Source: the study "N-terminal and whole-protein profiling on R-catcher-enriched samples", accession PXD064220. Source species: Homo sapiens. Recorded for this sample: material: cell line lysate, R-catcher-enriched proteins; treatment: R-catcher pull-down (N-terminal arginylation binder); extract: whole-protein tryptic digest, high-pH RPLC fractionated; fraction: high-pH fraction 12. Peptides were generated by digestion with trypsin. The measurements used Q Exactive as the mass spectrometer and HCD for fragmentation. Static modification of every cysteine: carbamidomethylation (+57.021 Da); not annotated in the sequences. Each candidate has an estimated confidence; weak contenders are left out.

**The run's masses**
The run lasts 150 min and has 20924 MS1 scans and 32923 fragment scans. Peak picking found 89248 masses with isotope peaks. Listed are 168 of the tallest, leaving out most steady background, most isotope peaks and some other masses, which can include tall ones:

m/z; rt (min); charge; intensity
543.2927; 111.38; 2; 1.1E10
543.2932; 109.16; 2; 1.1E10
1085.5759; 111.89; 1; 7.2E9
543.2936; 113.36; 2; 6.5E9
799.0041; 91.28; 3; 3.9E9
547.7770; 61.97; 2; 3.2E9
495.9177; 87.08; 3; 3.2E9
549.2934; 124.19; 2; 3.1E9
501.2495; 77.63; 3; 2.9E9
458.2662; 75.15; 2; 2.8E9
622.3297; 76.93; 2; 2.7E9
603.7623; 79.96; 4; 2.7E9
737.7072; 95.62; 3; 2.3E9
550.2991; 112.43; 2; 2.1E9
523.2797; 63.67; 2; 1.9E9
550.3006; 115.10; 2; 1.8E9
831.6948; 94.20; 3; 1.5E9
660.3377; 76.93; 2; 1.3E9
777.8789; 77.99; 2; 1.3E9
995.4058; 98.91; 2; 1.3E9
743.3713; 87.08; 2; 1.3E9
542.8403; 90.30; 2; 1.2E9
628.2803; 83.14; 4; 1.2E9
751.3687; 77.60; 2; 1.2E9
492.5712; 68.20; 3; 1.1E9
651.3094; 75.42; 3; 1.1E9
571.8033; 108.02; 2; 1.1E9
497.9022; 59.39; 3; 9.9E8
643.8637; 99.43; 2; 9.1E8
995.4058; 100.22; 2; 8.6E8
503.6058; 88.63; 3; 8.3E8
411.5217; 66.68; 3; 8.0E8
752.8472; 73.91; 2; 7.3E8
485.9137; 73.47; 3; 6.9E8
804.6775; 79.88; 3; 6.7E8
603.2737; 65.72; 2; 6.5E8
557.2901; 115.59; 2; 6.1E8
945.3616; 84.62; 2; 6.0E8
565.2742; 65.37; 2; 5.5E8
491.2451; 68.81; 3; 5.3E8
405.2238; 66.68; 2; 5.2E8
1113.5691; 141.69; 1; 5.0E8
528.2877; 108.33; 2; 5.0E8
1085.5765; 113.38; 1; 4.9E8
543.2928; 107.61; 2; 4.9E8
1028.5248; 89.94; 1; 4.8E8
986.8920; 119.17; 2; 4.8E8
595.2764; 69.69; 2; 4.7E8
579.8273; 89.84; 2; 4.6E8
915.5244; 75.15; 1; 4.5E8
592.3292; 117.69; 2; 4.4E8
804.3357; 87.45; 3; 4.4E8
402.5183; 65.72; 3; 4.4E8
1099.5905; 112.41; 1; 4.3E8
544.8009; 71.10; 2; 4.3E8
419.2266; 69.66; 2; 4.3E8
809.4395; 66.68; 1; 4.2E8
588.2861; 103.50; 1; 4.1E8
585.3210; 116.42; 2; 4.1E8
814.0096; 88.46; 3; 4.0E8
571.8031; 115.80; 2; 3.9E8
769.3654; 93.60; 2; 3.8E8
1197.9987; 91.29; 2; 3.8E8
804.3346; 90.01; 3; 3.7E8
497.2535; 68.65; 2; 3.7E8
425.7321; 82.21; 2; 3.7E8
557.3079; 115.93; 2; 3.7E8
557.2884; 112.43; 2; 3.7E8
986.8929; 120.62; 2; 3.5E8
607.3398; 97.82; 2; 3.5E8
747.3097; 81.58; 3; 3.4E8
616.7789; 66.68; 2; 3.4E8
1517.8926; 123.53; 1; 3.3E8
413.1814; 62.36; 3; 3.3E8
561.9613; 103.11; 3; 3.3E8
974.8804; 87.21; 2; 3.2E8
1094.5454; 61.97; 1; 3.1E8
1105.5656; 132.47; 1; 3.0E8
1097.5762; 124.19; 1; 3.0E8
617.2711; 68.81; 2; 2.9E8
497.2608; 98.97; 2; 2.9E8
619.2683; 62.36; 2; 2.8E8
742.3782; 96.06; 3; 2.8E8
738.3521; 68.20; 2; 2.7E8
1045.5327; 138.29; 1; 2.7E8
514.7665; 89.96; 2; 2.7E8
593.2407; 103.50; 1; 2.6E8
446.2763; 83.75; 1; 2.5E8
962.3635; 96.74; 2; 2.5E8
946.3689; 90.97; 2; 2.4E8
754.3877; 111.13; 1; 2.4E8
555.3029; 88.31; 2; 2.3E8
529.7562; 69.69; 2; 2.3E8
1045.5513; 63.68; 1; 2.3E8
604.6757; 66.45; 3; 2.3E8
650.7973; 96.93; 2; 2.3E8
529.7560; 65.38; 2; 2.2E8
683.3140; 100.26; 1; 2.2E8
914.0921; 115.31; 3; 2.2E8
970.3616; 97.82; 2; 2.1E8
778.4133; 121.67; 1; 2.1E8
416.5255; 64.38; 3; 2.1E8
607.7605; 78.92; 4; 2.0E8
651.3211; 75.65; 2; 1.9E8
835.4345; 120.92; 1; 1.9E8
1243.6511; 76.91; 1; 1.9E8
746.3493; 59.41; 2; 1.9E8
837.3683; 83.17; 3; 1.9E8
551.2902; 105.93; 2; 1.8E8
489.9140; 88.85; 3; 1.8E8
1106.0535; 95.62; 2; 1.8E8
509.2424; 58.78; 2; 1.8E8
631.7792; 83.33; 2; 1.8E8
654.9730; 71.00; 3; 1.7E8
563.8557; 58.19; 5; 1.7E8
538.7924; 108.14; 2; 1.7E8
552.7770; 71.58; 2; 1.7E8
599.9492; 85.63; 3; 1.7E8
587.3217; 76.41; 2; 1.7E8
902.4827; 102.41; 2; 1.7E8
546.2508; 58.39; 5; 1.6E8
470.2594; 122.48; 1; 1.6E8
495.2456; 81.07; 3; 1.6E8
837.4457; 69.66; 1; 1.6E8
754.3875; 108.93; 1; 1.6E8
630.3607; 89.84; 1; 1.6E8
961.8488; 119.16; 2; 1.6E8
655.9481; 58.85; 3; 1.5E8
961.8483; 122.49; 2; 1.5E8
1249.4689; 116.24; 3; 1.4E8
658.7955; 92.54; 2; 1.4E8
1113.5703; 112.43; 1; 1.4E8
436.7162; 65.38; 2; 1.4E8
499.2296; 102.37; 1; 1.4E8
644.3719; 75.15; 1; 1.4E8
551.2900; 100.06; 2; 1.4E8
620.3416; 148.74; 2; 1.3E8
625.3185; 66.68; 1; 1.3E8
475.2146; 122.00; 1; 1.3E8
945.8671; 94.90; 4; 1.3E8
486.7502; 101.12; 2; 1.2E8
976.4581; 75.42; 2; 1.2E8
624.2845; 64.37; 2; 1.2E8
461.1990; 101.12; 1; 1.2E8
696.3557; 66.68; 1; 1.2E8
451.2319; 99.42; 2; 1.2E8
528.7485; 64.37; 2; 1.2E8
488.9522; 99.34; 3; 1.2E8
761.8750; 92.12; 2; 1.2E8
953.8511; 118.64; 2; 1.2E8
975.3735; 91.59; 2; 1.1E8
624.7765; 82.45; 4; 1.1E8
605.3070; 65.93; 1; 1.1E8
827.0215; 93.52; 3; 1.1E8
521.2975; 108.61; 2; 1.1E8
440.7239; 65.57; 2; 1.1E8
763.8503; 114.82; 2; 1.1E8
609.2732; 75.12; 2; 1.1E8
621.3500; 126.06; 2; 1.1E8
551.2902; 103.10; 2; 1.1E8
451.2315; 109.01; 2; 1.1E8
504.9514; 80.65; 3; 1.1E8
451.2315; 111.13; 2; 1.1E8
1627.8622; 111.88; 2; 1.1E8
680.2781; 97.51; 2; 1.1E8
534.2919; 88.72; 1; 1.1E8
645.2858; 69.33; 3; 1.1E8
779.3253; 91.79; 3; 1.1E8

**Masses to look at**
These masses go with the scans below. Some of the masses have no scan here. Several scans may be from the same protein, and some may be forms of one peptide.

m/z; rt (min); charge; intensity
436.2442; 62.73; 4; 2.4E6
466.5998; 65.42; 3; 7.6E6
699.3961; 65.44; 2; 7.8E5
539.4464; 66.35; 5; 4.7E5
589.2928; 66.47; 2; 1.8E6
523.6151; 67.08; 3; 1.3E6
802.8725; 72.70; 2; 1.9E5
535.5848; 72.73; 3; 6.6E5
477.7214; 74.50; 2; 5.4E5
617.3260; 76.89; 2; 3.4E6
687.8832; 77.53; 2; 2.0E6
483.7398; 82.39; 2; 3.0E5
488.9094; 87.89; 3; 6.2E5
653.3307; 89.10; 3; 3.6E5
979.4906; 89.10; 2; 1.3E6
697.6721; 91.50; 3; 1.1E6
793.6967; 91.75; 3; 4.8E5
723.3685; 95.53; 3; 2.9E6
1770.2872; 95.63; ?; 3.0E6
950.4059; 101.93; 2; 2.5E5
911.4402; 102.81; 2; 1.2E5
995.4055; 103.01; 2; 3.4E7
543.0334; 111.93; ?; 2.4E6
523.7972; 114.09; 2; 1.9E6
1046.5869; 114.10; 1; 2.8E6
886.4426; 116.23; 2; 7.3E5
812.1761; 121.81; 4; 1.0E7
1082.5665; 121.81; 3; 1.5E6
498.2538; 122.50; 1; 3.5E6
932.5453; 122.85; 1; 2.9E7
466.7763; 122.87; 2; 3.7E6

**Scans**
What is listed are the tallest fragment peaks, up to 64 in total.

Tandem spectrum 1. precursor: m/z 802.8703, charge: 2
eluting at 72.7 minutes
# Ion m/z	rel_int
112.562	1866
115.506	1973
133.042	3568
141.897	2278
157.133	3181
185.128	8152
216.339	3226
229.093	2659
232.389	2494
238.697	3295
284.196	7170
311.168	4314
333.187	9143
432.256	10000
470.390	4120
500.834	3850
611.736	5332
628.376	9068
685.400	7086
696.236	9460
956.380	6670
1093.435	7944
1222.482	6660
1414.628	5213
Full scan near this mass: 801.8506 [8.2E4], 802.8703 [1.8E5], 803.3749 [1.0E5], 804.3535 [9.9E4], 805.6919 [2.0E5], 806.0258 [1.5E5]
Candidate sequences:
1. AIVVEHEEFESCR | 90%
Assigned peaks: 133.042 immonium C(cam), 157.133 a2, 185.128 b2, 284.196 b3, 611.736 y9^2, 956.380 y7, 1093.435 y8, 1222.482 y9

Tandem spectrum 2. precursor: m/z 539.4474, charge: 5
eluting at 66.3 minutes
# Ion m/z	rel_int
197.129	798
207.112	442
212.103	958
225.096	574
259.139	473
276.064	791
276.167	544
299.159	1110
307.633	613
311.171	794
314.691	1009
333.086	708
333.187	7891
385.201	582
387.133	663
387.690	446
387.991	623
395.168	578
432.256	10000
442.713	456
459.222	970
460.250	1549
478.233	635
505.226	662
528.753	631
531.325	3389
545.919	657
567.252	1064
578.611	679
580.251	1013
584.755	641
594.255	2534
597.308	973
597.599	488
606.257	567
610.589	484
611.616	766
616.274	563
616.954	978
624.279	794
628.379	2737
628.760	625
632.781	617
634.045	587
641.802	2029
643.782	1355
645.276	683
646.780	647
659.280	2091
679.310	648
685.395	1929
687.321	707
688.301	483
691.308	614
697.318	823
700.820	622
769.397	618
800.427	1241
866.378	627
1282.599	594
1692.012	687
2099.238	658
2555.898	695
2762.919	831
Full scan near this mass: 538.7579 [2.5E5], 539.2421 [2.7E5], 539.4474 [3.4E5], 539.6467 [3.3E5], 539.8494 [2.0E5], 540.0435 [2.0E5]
Candidate sequences:
1. KPECGSWDVSHQPETADTAHGVER | 90%
Assigned peaks: 299.159 y5^2, 385.201 y7^2, 387.133 PEC internal, 442.713 y8^2, 460.250 y4, 478.233 y9^2, 528.753 y10^2, 578.611 y16^3, 580.251 b15^3, 597.308 y5, 616.954 y17^3, 641.802 y12^2, 659.280 b6, 697.318 y13-NH3^2, 769.397 y7, 1282.599 y12

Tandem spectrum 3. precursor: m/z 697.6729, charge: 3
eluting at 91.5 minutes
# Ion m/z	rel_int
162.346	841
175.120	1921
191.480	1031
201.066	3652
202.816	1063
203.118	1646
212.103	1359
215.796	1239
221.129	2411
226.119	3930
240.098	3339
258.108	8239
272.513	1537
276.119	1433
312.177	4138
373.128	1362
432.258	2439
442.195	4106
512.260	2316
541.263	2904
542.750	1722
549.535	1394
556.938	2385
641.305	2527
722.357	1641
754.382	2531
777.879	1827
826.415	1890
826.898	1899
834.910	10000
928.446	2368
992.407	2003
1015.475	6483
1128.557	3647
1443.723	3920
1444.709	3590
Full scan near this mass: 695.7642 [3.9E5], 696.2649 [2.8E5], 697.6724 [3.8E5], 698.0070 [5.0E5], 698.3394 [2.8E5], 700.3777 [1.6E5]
Candidate sequences:
1. SSTFPQTDVLSSSLEAEHR | 99%
Assigned peaks: 175.120 y1, 226.119 PQ internal, 258.108 b3-H2O, 276.119 b3, 312.177 y2, 442.195 PQTD internal, 512.260 y4, 541.263 PQTDV internal, 641.305 y5, 722.357 y13^2, 754.382 y6, 777.879 y14-NH3^2, 826.415 y15-NH3^2, 834.910 y15^2, 928.446 y8, 1015.475 y9, 1128.557 y10, 1443.723 y13

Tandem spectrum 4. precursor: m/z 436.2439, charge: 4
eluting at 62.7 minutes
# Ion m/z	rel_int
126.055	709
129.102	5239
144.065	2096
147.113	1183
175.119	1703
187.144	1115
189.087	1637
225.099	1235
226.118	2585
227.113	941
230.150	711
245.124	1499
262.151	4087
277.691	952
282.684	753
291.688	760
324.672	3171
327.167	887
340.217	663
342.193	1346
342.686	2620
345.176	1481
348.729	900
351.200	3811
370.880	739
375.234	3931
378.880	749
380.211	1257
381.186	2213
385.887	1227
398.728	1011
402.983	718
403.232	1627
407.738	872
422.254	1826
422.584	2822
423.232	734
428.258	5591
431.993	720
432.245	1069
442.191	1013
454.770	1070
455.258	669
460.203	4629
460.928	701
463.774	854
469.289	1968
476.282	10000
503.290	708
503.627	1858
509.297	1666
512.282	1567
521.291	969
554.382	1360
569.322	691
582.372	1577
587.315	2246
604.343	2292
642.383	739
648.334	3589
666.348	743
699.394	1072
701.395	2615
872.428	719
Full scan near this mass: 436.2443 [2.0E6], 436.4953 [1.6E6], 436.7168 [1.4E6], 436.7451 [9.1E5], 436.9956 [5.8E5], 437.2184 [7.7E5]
Candidate sequences:
1. DTKDSRPKLPQTLSR | 99%
Assigned peaks: 175.119 y1, 189.087 a2, 226.118 PQ internal, 230.150 TK internal, 245.124 y2-NH3, 262.151 y2, 327.167 b3-H2O, 342.193 y6-H2O^2, 342.686 y6-NH3^2, 345.176 b3, 351.200 y6^2, 375.234 y3, 380.211 b10^3, 407.738 y7^2, 428.258 y11^3, 431.993 prec-NH3^4, 432.245 prec-NH3^4 M+1, 442.191 b4-H2O, 460.203 b4, 469.289 SRPK internal, 476.282 y4, 509.297 y13^3, 512.282 b9-H2O^2, 521.291 b9^2, 587.315 y5-NH3, 604.343 y5, 699.394 y12^2, 701.395 y6

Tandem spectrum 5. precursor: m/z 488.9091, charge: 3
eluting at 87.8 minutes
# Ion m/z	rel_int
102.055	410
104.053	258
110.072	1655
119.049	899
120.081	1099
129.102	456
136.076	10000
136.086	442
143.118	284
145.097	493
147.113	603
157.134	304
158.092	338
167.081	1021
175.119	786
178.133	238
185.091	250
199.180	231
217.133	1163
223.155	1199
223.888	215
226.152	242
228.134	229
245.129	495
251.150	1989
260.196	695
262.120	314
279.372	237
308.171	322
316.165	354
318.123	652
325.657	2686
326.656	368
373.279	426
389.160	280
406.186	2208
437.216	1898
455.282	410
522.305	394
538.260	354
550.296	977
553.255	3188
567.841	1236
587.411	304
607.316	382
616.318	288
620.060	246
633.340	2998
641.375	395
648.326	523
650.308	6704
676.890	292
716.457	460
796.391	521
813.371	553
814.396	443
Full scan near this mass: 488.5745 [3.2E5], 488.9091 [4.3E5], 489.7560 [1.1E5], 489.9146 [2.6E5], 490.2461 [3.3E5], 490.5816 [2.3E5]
Candidate sequences:
1. HLGEITYPFACR selected as M+1 | 99%
Assigned peaks: 102.055 immonium E, 110.072 immonium H, 120.081 immonium F, 136.076 immonium Y, 158.092 y1-NH3, 175.119 y1, 217.133 PF-CO internal, 223.155 a2, 245.129 PF internal, 251.150 b2, 308.171 b3, 316.165 PFA internal, 318.123 y2-NH3, 325.657 y5^2, 389.160 y3-NH3, 406.186 y3, 437.216 b4, 522.305 a5, 550.296 b5, 553.255 y4, 633.340 b6-H2O, 650.308 y5, 796.391 b7-H2O, 813.371 y6

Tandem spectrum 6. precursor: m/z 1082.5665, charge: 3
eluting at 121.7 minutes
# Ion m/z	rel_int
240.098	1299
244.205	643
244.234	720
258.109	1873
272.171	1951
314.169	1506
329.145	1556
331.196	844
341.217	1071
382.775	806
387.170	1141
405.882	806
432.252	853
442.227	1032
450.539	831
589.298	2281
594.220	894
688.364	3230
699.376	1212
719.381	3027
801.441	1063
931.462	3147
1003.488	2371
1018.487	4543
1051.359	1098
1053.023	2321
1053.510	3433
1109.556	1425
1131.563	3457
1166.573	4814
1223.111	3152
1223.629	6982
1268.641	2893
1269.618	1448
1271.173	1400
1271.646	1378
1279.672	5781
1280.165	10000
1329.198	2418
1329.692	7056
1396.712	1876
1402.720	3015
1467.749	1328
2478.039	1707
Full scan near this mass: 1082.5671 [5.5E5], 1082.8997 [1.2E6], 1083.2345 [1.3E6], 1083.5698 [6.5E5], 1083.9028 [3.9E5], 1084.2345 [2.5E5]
Candidate sequences:
1. LAEQFVLLNLVYETTDKHLSPDGQYVPR | 99%
Assigned peaks: 240.098 EQ-H2O internal, 258.109 EQ internal, 272.171 y2, 314.169 b3, 329.145 AEQ internal, 341.217 LLN internal, 442.227 b4, 589.298 b5, 688.364 b6, 719.381 y6, 801.441 b7, 931.462 y8, 1003.488 y17^2, 1018.487 y9, 1053.023 y18^2, 1109.556 y19^2, 1131.563 y10, 1166.573 y20^2, 1223.111 y21^2, 1268.641 y11, 1271.173 y22-NH3^2, 1279.672 y22^2, 1280.165 y22^2 M+1, 1329.198 y23^2, 1329.692 y23^2 M+1, 1396.712 y12, 1402.720 y24^2

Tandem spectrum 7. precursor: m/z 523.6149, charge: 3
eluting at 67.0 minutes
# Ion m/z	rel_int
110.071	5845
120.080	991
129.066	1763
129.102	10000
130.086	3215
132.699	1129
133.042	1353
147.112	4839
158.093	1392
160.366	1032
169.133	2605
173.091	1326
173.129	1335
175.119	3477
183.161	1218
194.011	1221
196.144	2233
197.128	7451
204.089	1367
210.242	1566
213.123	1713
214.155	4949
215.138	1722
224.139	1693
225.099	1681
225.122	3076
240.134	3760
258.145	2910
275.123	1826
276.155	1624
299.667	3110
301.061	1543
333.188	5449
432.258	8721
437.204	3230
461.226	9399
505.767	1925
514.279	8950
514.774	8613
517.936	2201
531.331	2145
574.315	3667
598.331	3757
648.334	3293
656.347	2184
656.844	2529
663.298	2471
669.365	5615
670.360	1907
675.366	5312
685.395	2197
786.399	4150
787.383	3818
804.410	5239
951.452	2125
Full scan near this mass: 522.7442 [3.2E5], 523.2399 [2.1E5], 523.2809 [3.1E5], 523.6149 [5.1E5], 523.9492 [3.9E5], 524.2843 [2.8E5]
Candidate sequences:
1. KESLEAEIAHSQVK | 90%
Assigned peaks: 110.071 immonium H, 129.102 y1-H2O, 130.086 y1-NH3, 147.112 y1, 173.091 b3^2, 240.134 b2-H2O, 258.145 b2, 299.667 y5^2, 517.936 prec-NH3^3, 598.331 y5, 656.347 y12^2, 656.844 y12^2 M+1, 669.365 y6, 787.383 b7

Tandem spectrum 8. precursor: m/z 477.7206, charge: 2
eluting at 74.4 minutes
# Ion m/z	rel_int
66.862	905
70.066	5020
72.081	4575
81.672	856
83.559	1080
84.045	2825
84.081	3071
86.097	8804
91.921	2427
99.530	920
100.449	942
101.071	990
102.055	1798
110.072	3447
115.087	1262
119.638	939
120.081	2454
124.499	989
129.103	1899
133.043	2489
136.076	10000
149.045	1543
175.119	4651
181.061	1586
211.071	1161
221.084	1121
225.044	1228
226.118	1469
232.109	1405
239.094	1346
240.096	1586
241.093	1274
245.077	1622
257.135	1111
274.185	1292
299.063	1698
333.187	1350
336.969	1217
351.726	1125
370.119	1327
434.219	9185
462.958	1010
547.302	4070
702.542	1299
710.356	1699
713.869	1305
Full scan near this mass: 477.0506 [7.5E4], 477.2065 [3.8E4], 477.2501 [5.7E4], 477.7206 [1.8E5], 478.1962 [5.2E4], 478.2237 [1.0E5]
Candidate sequences:
1. EDYICVR | 95%
Assigned peaks: 72.081 immonium V, 84.045 immonium E-H2O, 86.097 immonium L/I, 102.055 a1, 133.043 immonium C(cam), 136.076 immonium Y, 175.119 y1, 245.077 b2, 274.185 y2, 434.219 y3, 547.302 y4, 710.356 y5

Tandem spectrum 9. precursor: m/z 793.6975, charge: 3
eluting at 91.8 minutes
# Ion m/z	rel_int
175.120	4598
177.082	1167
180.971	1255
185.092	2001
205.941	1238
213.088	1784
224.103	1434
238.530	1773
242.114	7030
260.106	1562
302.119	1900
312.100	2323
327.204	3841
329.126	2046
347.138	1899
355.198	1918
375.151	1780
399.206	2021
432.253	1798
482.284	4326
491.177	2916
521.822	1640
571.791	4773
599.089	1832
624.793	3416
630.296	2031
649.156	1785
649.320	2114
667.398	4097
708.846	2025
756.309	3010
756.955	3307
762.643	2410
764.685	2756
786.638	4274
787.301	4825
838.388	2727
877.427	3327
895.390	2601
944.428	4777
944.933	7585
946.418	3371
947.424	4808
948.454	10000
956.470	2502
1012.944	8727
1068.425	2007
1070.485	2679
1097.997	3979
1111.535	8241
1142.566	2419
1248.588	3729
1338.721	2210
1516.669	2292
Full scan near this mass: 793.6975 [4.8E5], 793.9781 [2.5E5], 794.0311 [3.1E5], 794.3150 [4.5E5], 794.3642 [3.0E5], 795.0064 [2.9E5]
Candidate sequences:
1. SPGLMSEDSNLHYADIQVCSR | 99%
Assigned peaks: 175.120 y1, 185.092 b2, 224.103 b3-H2O, 242.114 b3, 327.204 a4, 329.126 VCS-H2O internal, 347.138 VCS internal, 355.198 b4, 399.206 PGLM internal, 624.793 y10^2, 764.685 y20^3, 877.427 y7, 895.390 y15-NH3^2, 947.424 y16^2, 948.454 y8, 1012.944 y17^2, 1097.997 y19^2, 1248.588 y10

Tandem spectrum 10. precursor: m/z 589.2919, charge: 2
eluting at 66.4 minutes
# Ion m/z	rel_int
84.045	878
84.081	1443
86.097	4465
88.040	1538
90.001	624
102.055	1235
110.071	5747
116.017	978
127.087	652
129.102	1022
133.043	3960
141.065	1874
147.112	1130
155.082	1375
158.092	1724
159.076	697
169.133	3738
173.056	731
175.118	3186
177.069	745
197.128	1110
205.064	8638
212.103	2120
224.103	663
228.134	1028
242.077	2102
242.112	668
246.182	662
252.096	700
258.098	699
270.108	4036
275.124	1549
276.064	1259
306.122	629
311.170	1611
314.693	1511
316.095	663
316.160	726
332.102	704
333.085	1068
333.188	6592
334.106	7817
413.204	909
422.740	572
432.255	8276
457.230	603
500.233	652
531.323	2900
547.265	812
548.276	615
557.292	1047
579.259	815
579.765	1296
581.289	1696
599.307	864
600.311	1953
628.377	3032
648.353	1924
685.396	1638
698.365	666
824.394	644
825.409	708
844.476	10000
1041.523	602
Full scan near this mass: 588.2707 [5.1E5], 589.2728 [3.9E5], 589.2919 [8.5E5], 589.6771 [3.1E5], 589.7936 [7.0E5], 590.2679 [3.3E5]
Candidate sequences:
1. M[Oxidation]GEPVSESVVK | 98%
Assigned peaks: 84.045 immonium E-H2O, 84.081 immonium K-NH3, 102.055 immonium E, 129.102 y1-H2O, 141.065 b2-CH4SO, 147.112 y1, 177.069 a2, 205.064 b2, 246.182 y2, 270.108 b3-CH4SO, 316.095 b3-H2O, 334.106 b3, 413.204 EPVS internal, 422.740 y8^2, 500.233 PVSES internal, 557.292 prec-CH4SO^2, 648.353 y6, 844.476 y8

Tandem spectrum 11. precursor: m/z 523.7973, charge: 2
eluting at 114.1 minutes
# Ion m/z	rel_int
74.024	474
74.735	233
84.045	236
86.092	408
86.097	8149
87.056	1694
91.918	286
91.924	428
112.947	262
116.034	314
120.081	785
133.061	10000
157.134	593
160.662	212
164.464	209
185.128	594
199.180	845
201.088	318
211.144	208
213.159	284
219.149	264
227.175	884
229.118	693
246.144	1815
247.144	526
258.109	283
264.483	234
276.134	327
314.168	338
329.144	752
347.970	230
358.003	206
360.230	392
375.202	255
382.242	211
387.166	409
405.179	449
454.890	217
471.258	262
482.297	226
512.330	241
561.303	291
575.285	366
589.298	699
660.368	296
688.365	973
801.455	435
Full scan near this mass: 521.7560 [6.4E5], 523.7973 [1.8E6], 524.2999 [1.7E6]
Against scan 6, the neutral mass is about 2199.10 Da lighter. Recurring here: scan 6's b3, b5, b6 and b7.
Candidate sequences:
1. LAEQFVLLN | 99%
Assigned peaks: 84.045 immonium E-H2O, 86.097 immonium L/I, 87.056 immonium N, 116.034 y1-NH3, 120.081 immonium F, 133.061 y1, 157.134 a2, 185.128 b2, 199.180 LL-CO internal, 201.088 AE internal, 213.159 VL internal, 219.149 FV-CO internal, 227.175 LL internal, 229.118 y2-NH3, 246.144 y2, 247.144 FV internal, 258.109 EQ internal, 276.134 QF internal, 314.168 b3, 329.144 AEQ internal, 360.230 FVL internal, 375.202 QFV internal, 387.166 EQF-H2O internal, 405.179 EQF internal, 561.303 a5, 589.298 b5, 660.368 a6, 688.365 b6, 801.455 b7

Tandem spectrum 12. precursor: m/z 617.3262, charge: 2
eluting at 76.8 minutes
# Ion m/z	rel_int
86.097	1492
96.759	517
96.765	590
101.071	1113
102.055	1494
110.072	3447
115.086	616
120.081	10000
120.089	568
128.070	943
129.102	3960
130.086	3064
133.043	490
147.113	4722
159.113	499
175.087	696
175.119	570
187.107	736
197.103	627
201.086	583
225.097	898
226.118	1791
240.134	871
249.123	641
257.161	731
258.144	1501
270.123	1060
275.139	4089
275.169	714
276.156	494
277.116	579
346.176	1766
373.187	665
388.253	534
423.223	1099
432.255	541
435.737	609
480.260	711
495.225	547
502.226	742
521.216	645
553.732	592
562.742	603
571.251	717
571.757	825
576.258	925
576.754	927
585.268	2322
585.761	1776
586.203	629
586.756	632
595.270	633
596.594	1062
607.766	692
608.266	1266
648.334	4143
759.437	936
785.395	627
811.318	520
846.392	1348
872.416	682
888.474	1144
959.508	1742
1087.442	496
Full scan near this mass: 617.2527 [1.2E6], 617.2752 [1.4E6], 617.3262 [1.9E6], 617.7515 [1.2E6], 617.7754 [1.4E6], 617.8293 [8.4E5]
Candidate sequences:
1. [Formyl]-VFAENKEIQK | 85%
Assigned peaks: 86.097 immonium L/I, 101.071 immonium Q, 102.055 immonium E, 120.081 immonium F, 128.070 b1, 129.102 y1-H2O, 130.086 y1-NH3, 147.113 y1, 201.086 AE internal, 257.161 y2-H2O, 258.144 y2-NH3, 275.139 b2, 275.169 y2, 346.176 b3, 388.253 y3, 435.737 y7-H2O^2, 480.260 y8^2, 571.251 b5-H2O, 759.437 y6, 846.392 b7, 888.474 y7, 959.508 y8

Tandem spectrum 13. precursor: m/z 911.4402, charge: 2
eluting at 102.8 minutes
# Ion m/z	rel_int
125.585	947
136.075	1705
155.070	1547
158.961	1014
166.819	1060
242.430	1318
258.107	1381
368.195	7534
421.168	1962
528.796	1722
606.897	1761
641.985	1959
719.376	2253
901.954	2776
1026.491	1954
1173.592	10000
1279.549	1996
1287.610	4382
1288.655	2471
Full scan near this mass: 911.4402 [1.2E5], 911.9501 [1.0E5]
Candidate sequences:
1. QEYLNPVEENPFVSR selected as M+1 | 75%
Assigned peaks: 136.075 immonium Y, 258.107 b2, 421.168 b3, 719.376 y6, 1173.592 y10, 1287.610 y11

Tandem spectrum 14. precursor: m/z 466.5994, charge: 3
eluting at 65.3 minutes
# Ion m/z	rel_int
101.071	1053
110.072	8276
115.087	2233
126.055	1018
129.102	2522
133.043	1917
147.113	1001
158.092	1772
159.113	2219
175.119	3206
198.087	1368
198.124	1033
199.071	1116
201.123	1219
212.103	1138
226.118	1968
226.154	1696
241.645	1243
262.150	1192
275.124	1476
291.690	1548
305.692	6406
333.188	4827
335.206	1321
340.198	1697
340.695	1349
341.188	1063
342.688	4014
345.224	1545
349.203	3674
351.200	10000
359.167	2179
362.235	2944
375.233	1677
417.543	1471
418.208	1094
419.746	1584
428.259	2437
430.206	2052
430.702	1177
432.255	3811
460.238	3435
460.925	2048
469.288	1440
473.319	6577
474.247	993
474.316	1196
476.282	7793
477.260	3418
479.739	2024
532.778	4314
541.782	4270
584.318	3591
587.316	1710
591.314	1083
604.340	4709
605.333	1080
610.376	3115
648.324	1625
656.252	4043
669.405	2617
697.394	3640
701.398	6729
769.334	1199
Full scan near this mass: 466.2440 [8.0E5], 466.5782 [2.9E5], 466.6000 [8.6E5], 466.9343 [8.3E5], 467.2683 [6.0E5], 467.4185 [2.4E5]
Relative to scan 4, the neutral mass is about 344.17 Da lighter. Recurring here: scan 4's y1, y2, y3, y4, y5, y6, y6^2 and y11^3. Shifted by that mass, divided by the ion's charge: that scan's b9^2 to 349.203 (b6^2 here).
Candidate sequences:
1. DSRPKLPQTLSR | 99%
Assigned peaks: 101.071 immonium Q, 158.092 y1-NH3, 175.119 y1, 262.150 y2, 340.198 b6-H2O^2, 342.688 y6-NH3^2, 349.203 b6^2, 351.200 y6^2, 359.167 b3, 375.233 y3, 428.259 y11^3, 460.925 prec-NH3^3, 469.288 SRPK internal, 476.282 y4, 584.318 b5, 587.316 y5-NH3, 604.340 y5, 669.405 a6, 697.394 b6, 701.398 y6

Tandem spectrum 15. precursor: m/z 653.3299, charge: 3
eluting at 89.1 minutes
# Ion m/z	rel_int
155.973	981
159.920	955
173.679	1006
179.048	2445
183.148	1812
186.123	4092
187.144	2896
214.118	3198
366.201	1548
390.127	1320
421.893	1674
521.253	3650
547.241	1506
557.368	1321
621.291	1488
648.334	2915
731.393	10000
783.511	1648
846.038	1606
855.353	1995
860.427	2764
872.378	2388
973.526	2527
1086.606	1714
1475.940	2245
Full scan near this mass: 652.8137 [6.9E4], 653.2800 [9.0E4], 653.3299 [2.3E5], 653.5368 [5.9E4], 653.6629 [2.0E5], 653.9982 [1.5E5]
Candidate sequences:
1. NVASEGEGQILEPIGTESK | 90%
Assigned peaks: 186.123 a2, 214.118 b2, 366.201 y7^2, 521.253 y5, 731.393 y7, 855.353 b9-NH3, 860.427 y8, 872.378 b9, 973.526 y9, 1086.606 y10

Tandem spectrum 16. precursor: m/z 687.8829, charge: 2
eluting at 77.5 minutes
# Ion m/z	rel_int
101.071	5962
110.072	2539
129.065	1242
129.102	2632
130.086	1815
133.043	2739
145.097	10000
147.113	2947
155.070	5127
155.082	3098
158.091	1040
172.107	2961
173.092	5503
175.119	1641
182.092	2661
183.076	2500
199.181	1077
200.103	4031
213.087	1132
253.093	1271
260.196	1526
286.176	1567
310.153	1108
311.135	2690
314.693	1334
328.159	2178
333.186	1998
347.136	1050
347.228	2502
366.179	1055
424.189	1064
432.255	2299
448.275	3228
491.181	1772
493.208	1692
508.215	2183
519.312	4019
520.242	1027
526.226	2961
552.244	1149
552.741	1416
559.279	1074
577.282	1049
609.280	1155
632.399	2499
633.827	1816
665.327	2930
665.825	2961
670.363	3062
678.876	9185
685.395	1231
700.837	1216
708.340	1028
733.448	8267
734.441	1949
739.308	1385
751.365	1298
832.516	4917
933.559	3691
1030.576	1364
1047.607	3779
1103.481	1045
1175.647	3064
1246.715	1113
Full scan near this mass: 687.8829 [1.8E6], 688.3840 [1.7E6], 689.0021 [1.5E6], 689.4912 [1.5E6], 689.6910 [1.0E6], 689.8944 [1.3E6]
Candidate sequences:
1. QAQNTVTLATSIK | 99%
Assigned peaks: 101.071 a1, 129.102 y1-H2O, 130.086 y1-NH3, 145.097 AT-CO internal, 147.113 y1, 155.082 AT-H2O internal, 172.107 a2, 173.092 AT internal, 182.092 b2-H2O, 183.076 b2-NH3, 200.103 b2, 260.196 y2, 286.176 TLA internal, 310.153 b3-H2O, 311.135 b3-NH3, 328.159 b3, 347.228 y3, 424.189 b4-H2O, 448.275 y4, 519.312 y5, 526.226 b5-NH3, 632.399 y6, 678.876 prec-H2O^2, 733.448 y7, 832.516 y8, 933.559 y9, 1030.576 y10-NH3, 1047.607 y10, 1175.647 y11, 1246.715 y12

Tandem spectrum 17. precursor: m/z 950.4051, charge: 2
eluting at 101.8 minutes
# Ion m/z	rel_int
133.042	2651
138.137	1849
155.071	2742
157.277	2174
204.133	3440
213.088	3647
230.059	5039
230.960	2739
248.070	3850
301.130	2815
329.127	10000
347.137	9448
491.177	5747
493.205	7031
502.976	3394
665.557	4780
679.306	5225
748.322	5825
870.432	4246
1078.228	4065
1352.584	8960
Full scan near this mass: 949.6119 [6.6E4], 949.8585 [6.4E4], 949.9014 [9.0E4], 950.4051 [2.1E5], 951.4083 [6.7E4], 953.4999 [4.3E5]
Candidate sequences: unidentified

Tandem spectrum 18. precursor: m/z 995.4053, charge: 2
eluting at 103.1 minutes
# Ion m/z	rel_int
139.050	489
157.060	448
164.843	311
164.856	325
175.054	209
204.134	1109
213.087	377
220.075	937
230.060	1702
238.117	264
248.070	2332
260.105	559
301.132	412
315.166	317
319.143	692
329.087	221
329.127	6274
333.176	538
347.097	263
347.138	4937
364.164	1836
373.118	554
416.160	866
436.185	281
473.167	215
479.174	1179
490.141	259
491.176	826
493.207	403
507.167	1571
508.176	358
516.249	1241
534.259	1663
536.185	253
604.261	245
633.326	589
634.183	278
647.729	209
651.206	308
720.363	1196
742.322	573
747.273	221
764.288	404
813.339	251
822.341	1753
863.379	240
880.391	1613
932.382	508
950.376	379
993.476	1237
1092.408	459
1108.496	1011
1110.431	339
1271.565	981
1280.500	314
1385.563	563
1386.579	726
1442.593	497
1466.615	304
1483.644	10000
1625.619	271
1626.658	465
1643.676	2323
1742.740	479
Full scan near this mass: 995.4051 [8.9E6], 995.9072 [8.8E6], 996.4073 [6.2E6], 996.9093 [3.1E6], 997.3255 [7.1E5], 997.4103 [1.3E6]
Candidate sequences:
1. VSCCAHCPNEPSTSPMR | 35%
Assigned peaks: 220.075 SC-CO internal, 230.060 SC-H2O internal, 248.070 SC internal, 319.143 a3, 329.127 b3-H2O, 347.138 b3, 479.174 a4, 507.167 b4, 742.322 y13^2, 813.339 y14-H2O^2, 822.341 y14^2, 1466.615 y13-NH3, 1483.644 y13, 1626.658 y14-NH3, 1643.676 y14

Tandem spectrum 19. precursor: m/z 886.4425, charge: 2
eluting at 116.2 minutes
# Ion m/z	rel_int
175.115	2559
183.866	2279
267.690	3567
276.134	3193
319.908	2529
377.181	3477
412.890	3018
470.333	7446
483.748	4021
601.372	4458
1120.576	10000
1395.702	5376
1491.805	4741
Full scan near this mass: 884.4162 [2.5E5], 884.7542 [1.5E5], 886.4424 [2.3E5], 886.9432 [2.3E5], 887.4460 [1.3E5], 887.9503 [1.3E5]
Candidate sequences:
1. GAFTFQGSM[Oxidation]IDMPLLK | 85%
Assigned peaks: 276.134 b3, 377.181 b4, 470.333 y4, 601.372 y5, 1120.576 y10, 1395.702 y12

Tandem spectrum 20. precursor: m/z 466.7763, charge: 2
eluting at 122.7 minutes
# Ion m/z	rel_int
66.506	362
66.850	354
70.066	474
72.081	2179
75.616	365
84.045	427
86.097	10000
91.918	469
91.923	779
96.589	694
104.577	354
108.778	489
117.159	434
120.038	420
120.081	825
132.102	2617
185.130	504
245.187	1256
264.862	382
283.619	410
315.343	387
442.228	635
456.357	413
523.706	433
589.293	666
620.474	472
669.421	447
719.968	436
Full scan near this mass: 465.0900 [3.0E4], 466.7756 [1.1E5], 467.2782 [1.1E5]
Compared with scan 11, the neutral mass is about 114.04 Da lighter. Recurring here: scan 11's b2 and b5. Shifted by that mass: scan 11's y2 to 132.102 (y1 here).
Candidate sequences:
1. LAEQFVLL | 98%
Assigned peaks: 72.081 immonium V, 84.045 immonium E-H2O, 86.097 immonium L/I, 120.081 immonium F, 132.102 y1, 185.130 b2, 245.187 y2, 442.228 b4, 589.293 b5

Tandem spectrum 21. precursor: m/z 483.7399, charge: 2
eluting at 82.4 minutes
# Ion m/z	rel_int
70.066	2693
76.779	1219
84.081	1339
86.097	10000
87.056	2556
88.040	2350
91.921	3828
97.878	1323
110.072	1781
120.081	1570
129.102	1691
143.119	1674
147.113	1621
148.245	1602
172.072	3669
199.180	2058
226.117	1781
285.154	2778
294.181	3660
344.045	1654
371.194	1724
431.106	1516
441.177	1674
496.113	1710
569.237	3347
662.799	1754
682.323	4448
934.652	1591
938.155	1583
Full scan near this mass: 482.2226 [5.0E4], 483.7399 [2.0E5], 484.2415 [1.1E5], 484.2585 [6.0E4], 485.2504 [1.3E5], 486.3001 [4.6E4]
Candidate sequences:
1. NGLICDFK | 99%
Assigned peaks: 84.081 immonium K-NH3, 86.097 immonium L/I, 87.056 a1, 88.040 immonium D, 120.081 immonium F, 129.102 y1-H2O, 147.113 y1, 172.072 b2, 285.154 b3, 294.181 y2, 569.237 y4, 682.323 y5

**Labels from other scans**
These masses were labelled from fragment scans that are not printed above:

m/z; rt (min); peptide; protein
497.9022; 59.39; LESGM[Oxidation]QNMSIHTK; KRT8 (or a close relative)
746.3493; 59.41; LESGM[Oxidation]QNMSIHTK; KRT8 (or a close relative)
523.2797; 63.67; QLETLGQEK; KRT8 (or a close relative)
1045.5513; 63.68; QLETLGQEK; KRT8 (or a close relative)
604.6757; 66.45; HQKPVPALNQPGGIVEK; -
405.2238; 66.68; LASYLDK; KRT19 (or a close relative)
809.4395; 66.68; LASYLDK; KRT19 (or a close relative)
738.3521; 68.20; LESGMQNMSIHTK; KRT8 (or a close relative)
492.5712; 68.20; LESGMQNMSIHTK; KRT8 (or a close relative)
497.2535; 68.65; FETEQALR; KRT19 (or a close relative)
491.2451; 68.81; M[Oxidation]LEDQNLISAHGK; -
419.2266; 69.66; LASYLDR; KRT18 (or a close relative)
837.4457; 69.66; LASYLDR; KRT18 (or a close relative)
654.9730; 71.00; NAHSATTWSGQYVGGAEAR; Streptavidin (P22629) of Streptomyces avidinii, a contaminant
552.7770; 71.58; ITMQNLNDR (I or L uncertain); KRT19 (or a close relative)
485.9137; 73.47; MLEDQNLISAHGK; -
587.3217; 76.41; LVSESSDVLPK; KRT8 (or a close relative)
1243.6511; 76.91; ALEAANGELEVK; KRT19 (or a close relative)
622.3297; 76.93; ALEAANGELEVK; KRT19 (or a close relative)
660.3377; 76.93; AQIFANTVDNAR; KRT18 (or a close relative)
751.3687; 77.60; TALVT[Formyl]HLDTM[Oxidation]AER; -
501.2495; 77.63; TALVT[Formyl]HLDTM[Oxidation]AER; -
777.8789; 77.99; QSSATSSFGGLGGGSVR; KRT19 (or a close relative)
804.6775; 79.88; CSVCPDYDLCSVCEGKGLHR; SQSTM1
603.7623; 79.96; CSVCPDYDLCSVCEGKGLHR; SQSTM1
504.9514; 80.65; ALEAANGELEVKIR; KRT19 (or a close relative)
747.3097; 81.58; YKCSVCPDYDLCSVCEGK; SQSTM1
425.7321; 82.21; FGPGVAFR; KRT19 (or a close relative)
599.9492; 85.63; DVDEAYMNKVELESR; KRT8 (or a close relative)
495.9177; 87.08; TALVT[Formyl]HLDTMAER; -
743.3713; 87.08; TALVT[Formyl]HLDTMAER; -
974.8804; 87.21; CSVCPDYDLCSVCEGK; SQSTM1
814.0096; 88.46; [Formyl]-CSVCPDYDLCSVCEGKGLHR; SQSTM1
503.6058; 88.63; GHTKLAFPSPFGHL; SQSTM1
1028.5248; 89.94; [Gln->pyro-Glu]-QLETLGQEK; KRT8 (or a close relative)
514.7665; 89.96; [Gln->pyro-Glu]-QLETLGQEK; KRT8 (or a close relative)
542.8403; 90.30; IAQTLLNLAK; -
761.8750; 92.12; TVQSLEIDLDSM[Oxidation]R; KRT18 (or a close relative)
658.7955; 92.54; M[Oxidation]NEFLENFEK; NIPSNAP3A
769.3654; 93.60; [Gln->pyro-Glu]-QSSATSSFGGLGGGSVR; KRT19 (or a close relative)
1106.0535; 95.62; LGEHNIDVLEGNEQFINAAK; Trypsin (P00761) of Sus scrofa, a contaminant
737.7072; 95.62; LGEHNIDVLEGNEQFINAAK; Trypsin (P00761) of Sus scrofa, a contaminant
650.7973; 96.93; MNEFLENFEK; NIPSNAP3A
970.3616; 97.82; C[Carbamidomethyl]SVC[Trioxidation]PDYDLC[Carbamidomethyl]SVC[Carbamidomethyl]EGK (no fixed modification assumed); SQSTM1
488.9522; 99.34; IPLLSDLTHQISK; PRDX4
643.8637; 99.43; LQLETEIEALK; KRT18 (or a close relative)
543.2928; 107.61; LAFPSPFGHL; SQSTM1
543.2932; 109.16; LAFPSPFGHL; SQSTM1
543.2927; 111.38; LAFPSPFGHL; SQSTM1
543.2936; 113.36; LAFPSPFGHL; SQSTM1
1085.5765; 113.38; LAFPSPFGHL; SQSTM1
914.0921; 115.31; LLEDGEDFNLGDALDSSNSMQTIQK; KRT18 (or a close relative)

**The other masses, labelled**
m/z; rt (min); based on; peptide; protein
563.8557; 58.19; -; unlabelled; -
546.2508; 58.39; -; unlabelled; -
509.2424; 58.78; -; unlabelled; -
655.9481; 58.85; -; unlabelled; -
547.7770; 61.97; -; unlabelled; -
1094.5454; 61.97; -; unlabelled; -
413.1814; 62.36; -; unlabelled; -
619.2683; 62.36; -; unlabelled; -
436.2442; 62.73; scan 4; DTKDSRPKLPQTLSR; AGR2
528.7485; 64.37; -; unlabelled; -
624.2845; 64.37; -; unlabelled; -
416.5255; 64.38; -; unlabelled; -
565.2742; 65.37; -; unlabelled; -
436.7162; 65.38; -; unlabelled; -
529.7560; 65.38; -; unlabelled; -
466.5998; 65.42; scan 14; DSRPKLPQTLSR; AGR2
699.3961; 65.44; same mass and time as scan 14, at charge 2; DSRPKLPQTLSR; AGR2
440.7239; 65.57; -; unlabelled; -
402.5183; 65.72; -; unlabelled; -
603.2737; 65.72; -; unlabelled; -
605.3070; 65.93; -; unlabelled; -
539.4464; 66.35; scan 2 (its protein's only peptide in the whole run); KPECGSWDVSHQPETADTAHGVER; PRRC2B (rests on one peptide)
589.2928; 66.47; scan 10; M[Oxidation]GEPVSESVVK; TRPS1
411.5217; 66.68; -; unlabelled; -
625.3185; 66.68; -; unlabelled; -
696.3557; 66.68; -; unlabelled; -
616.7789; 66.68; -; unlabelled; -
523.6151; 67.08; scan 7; KESLEAEIAHSQVK; IFT74
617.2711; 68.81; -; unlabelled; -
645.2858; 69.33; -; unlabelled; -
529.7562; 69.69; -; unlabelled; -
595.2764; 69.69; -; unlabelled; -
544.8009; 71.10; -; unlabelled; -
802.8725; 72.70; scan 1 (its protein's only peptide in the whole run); AIVVEHEEFESCR; OFD1 (rests on one peptide)
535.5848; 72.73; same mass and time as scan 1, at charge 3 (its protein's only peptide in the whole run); AIVVEHEEFESCR; OFD1 (rests on one peptide)
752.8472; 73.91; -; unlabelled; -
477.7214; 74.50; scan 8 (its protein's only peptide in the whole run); EDYICVR; KDM5B (rests on one peptide)
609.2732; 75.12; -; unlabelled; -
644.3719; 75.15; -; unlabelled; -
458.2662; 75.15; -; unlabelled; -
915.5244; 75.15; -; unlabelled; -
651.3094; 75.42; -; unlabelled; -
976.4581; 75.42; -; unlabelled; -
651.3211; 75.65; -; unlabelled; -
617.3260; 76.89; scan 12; [Formyl]-VFAENKEIQK; AGR2
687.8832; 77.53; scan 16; QAQNTVTLATSIK; CLYBL
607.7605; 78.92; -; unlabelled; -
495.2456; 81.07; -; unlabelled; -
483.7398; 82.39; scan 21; NGLICDFK; GPBP1
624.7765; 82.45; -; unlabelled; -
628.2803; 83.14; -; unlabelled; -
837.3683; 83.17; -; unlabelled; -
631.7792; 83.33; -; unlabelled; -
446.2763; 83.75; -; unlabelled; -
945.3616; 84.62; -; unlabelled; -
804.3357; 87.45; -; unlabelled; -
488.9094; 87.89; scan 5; HLGEITYPFACR selected as M+1; TRPS1
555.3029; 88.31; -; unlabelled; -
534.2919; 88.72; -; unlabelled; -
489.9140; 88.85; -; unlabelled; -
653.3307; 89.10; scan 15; NVASEGEGQILEPIGTESK; TRPS1
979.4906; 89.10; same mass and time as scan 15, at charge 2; NVASEGEGQILEPIGTESK; TRPS1
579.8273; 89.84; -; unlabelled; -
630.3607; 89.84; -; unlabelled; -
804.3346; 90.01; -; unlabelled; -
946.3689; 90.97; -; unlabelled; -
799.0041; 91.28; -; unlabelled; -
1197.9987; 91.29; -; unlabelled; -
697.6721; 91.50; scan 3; SSTFPQTDVLSSSLEAEHR; GPBP1
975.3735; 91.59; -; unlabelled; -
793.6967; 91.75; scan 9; SPGLMSEDSNLHYADIQVCSR; C11orf52
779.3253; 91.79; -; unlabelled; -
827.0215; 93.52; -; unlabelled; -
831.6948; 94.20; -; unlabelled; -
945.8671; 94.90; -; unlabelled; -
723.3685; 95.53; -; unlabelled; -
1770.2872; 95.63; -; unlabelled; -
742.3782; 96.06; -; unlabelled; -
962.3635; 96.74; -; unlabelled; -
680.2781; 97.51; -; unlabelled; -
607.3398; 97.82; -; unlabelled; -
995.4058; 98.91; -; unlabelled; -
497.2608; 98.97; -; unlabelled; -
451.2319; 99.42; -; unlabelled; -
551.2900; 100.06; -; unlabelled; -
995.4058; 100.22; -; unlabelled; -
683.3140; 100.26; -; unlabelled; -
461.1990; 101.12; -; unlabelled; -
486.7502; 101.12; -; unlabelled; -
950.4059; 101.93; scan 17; unlabelled; -
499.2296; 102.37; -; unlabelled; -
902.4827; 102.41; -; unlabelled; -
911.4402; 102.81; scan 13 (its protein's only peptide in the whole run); QEYLNPVEENPFVSR selected as M+1 (uncertain); ERBB4, if the peptide is right (rests on one peptide)
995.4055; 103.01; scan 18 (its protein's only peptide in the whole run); VSCCAHCPNEPSTSPMR (only a guess); MARF1, if the peptide is right (rests on one peptide)
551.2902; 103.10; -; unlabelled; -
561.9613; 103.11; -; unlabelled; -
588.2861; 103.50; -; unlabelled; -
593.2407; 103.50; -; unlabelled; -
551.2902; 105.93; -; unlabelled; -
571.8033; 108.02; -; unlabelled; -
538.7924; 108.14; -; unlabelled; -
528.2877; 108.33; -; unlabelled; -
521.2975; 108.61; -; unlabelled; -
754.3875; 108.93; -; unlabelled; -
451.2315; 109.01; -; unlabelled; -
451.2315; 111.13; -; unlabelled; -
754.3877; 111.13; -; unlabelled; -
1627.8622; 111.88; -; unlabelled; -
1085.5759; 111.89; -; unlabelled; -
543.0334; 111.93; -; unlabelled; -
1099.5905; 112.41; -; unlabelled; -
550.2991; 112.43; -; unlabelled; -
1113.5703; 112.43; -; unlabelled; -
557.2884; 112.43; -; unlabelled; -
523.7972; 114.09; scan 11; LAEQFVLLN; AGR2
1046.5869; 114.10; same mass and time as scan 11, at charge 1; LAEQFVLLN; AGR2
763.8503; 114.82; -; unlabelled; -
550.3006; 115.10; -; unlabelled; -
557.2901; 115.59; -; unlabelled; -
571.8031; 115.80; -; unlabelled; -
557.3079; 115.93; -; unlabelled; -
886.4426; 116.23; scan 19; GAFTFQGSM[Oxidation]IDMPLLK; CLYBL
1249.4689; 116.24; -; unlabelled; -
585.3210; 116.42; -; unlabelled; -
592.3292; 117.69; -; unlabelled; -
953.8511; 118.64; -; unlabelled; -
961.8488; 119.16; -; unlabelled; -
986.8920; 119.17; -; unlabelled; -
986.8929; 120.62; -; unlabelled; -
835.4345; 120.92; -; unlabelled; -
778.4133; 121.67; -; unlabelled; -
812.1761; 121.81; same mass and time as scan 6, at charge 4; LAEQFVLLNLVYETTDKHLSPDGQYVPR; AGR2
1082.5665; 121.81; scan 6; LAEQFVLLNLVYETTDKHLSPDGQYVPR; AGR2
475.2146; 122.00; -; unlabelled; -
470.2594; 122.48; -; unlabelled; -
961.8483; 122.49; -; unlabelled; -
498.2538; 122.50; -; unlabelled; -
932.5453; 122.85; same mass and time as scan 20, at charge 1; LAEQFVLL; AGR2
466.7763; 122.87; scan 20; LAEQFVLL; AGR2
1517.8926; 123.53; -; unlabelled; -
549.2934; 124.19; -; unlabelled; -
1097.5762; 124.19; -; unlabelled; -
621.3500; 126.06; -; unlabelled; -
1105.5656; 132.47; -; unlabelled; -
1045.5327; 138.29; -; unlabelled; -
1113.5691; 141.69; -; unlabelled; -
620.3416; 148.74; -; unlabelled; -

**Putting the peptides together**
- Scans 3 and 21: 2 peptides of Vasculin (GPBP1, Q86WP2). These scans cover residues 369-387 and 435-442 of its 473 residues.
- Scans 4, 6, 11, 12, 14 and 20: 6 peptides of Anterior gradient protein 2 homolog (AGR2, O95994). These scans cover residues 32-46 and 90-127 of its 175 residues.
- Scans 5, 10 and 15: 3 peptides of Zinc finger transcription factor Trps1 (TRPS1, Q9UHF7). These scans cover residues 11-29, 577-588 and 756-766 of its 1281 residues.
- Scans 16 and 19: 2 peptides of Citramalyl-CoA lyase, mitochondrial (CLYBL, Q8N0X4). These scans cover residues 310-338 of its 340 residues.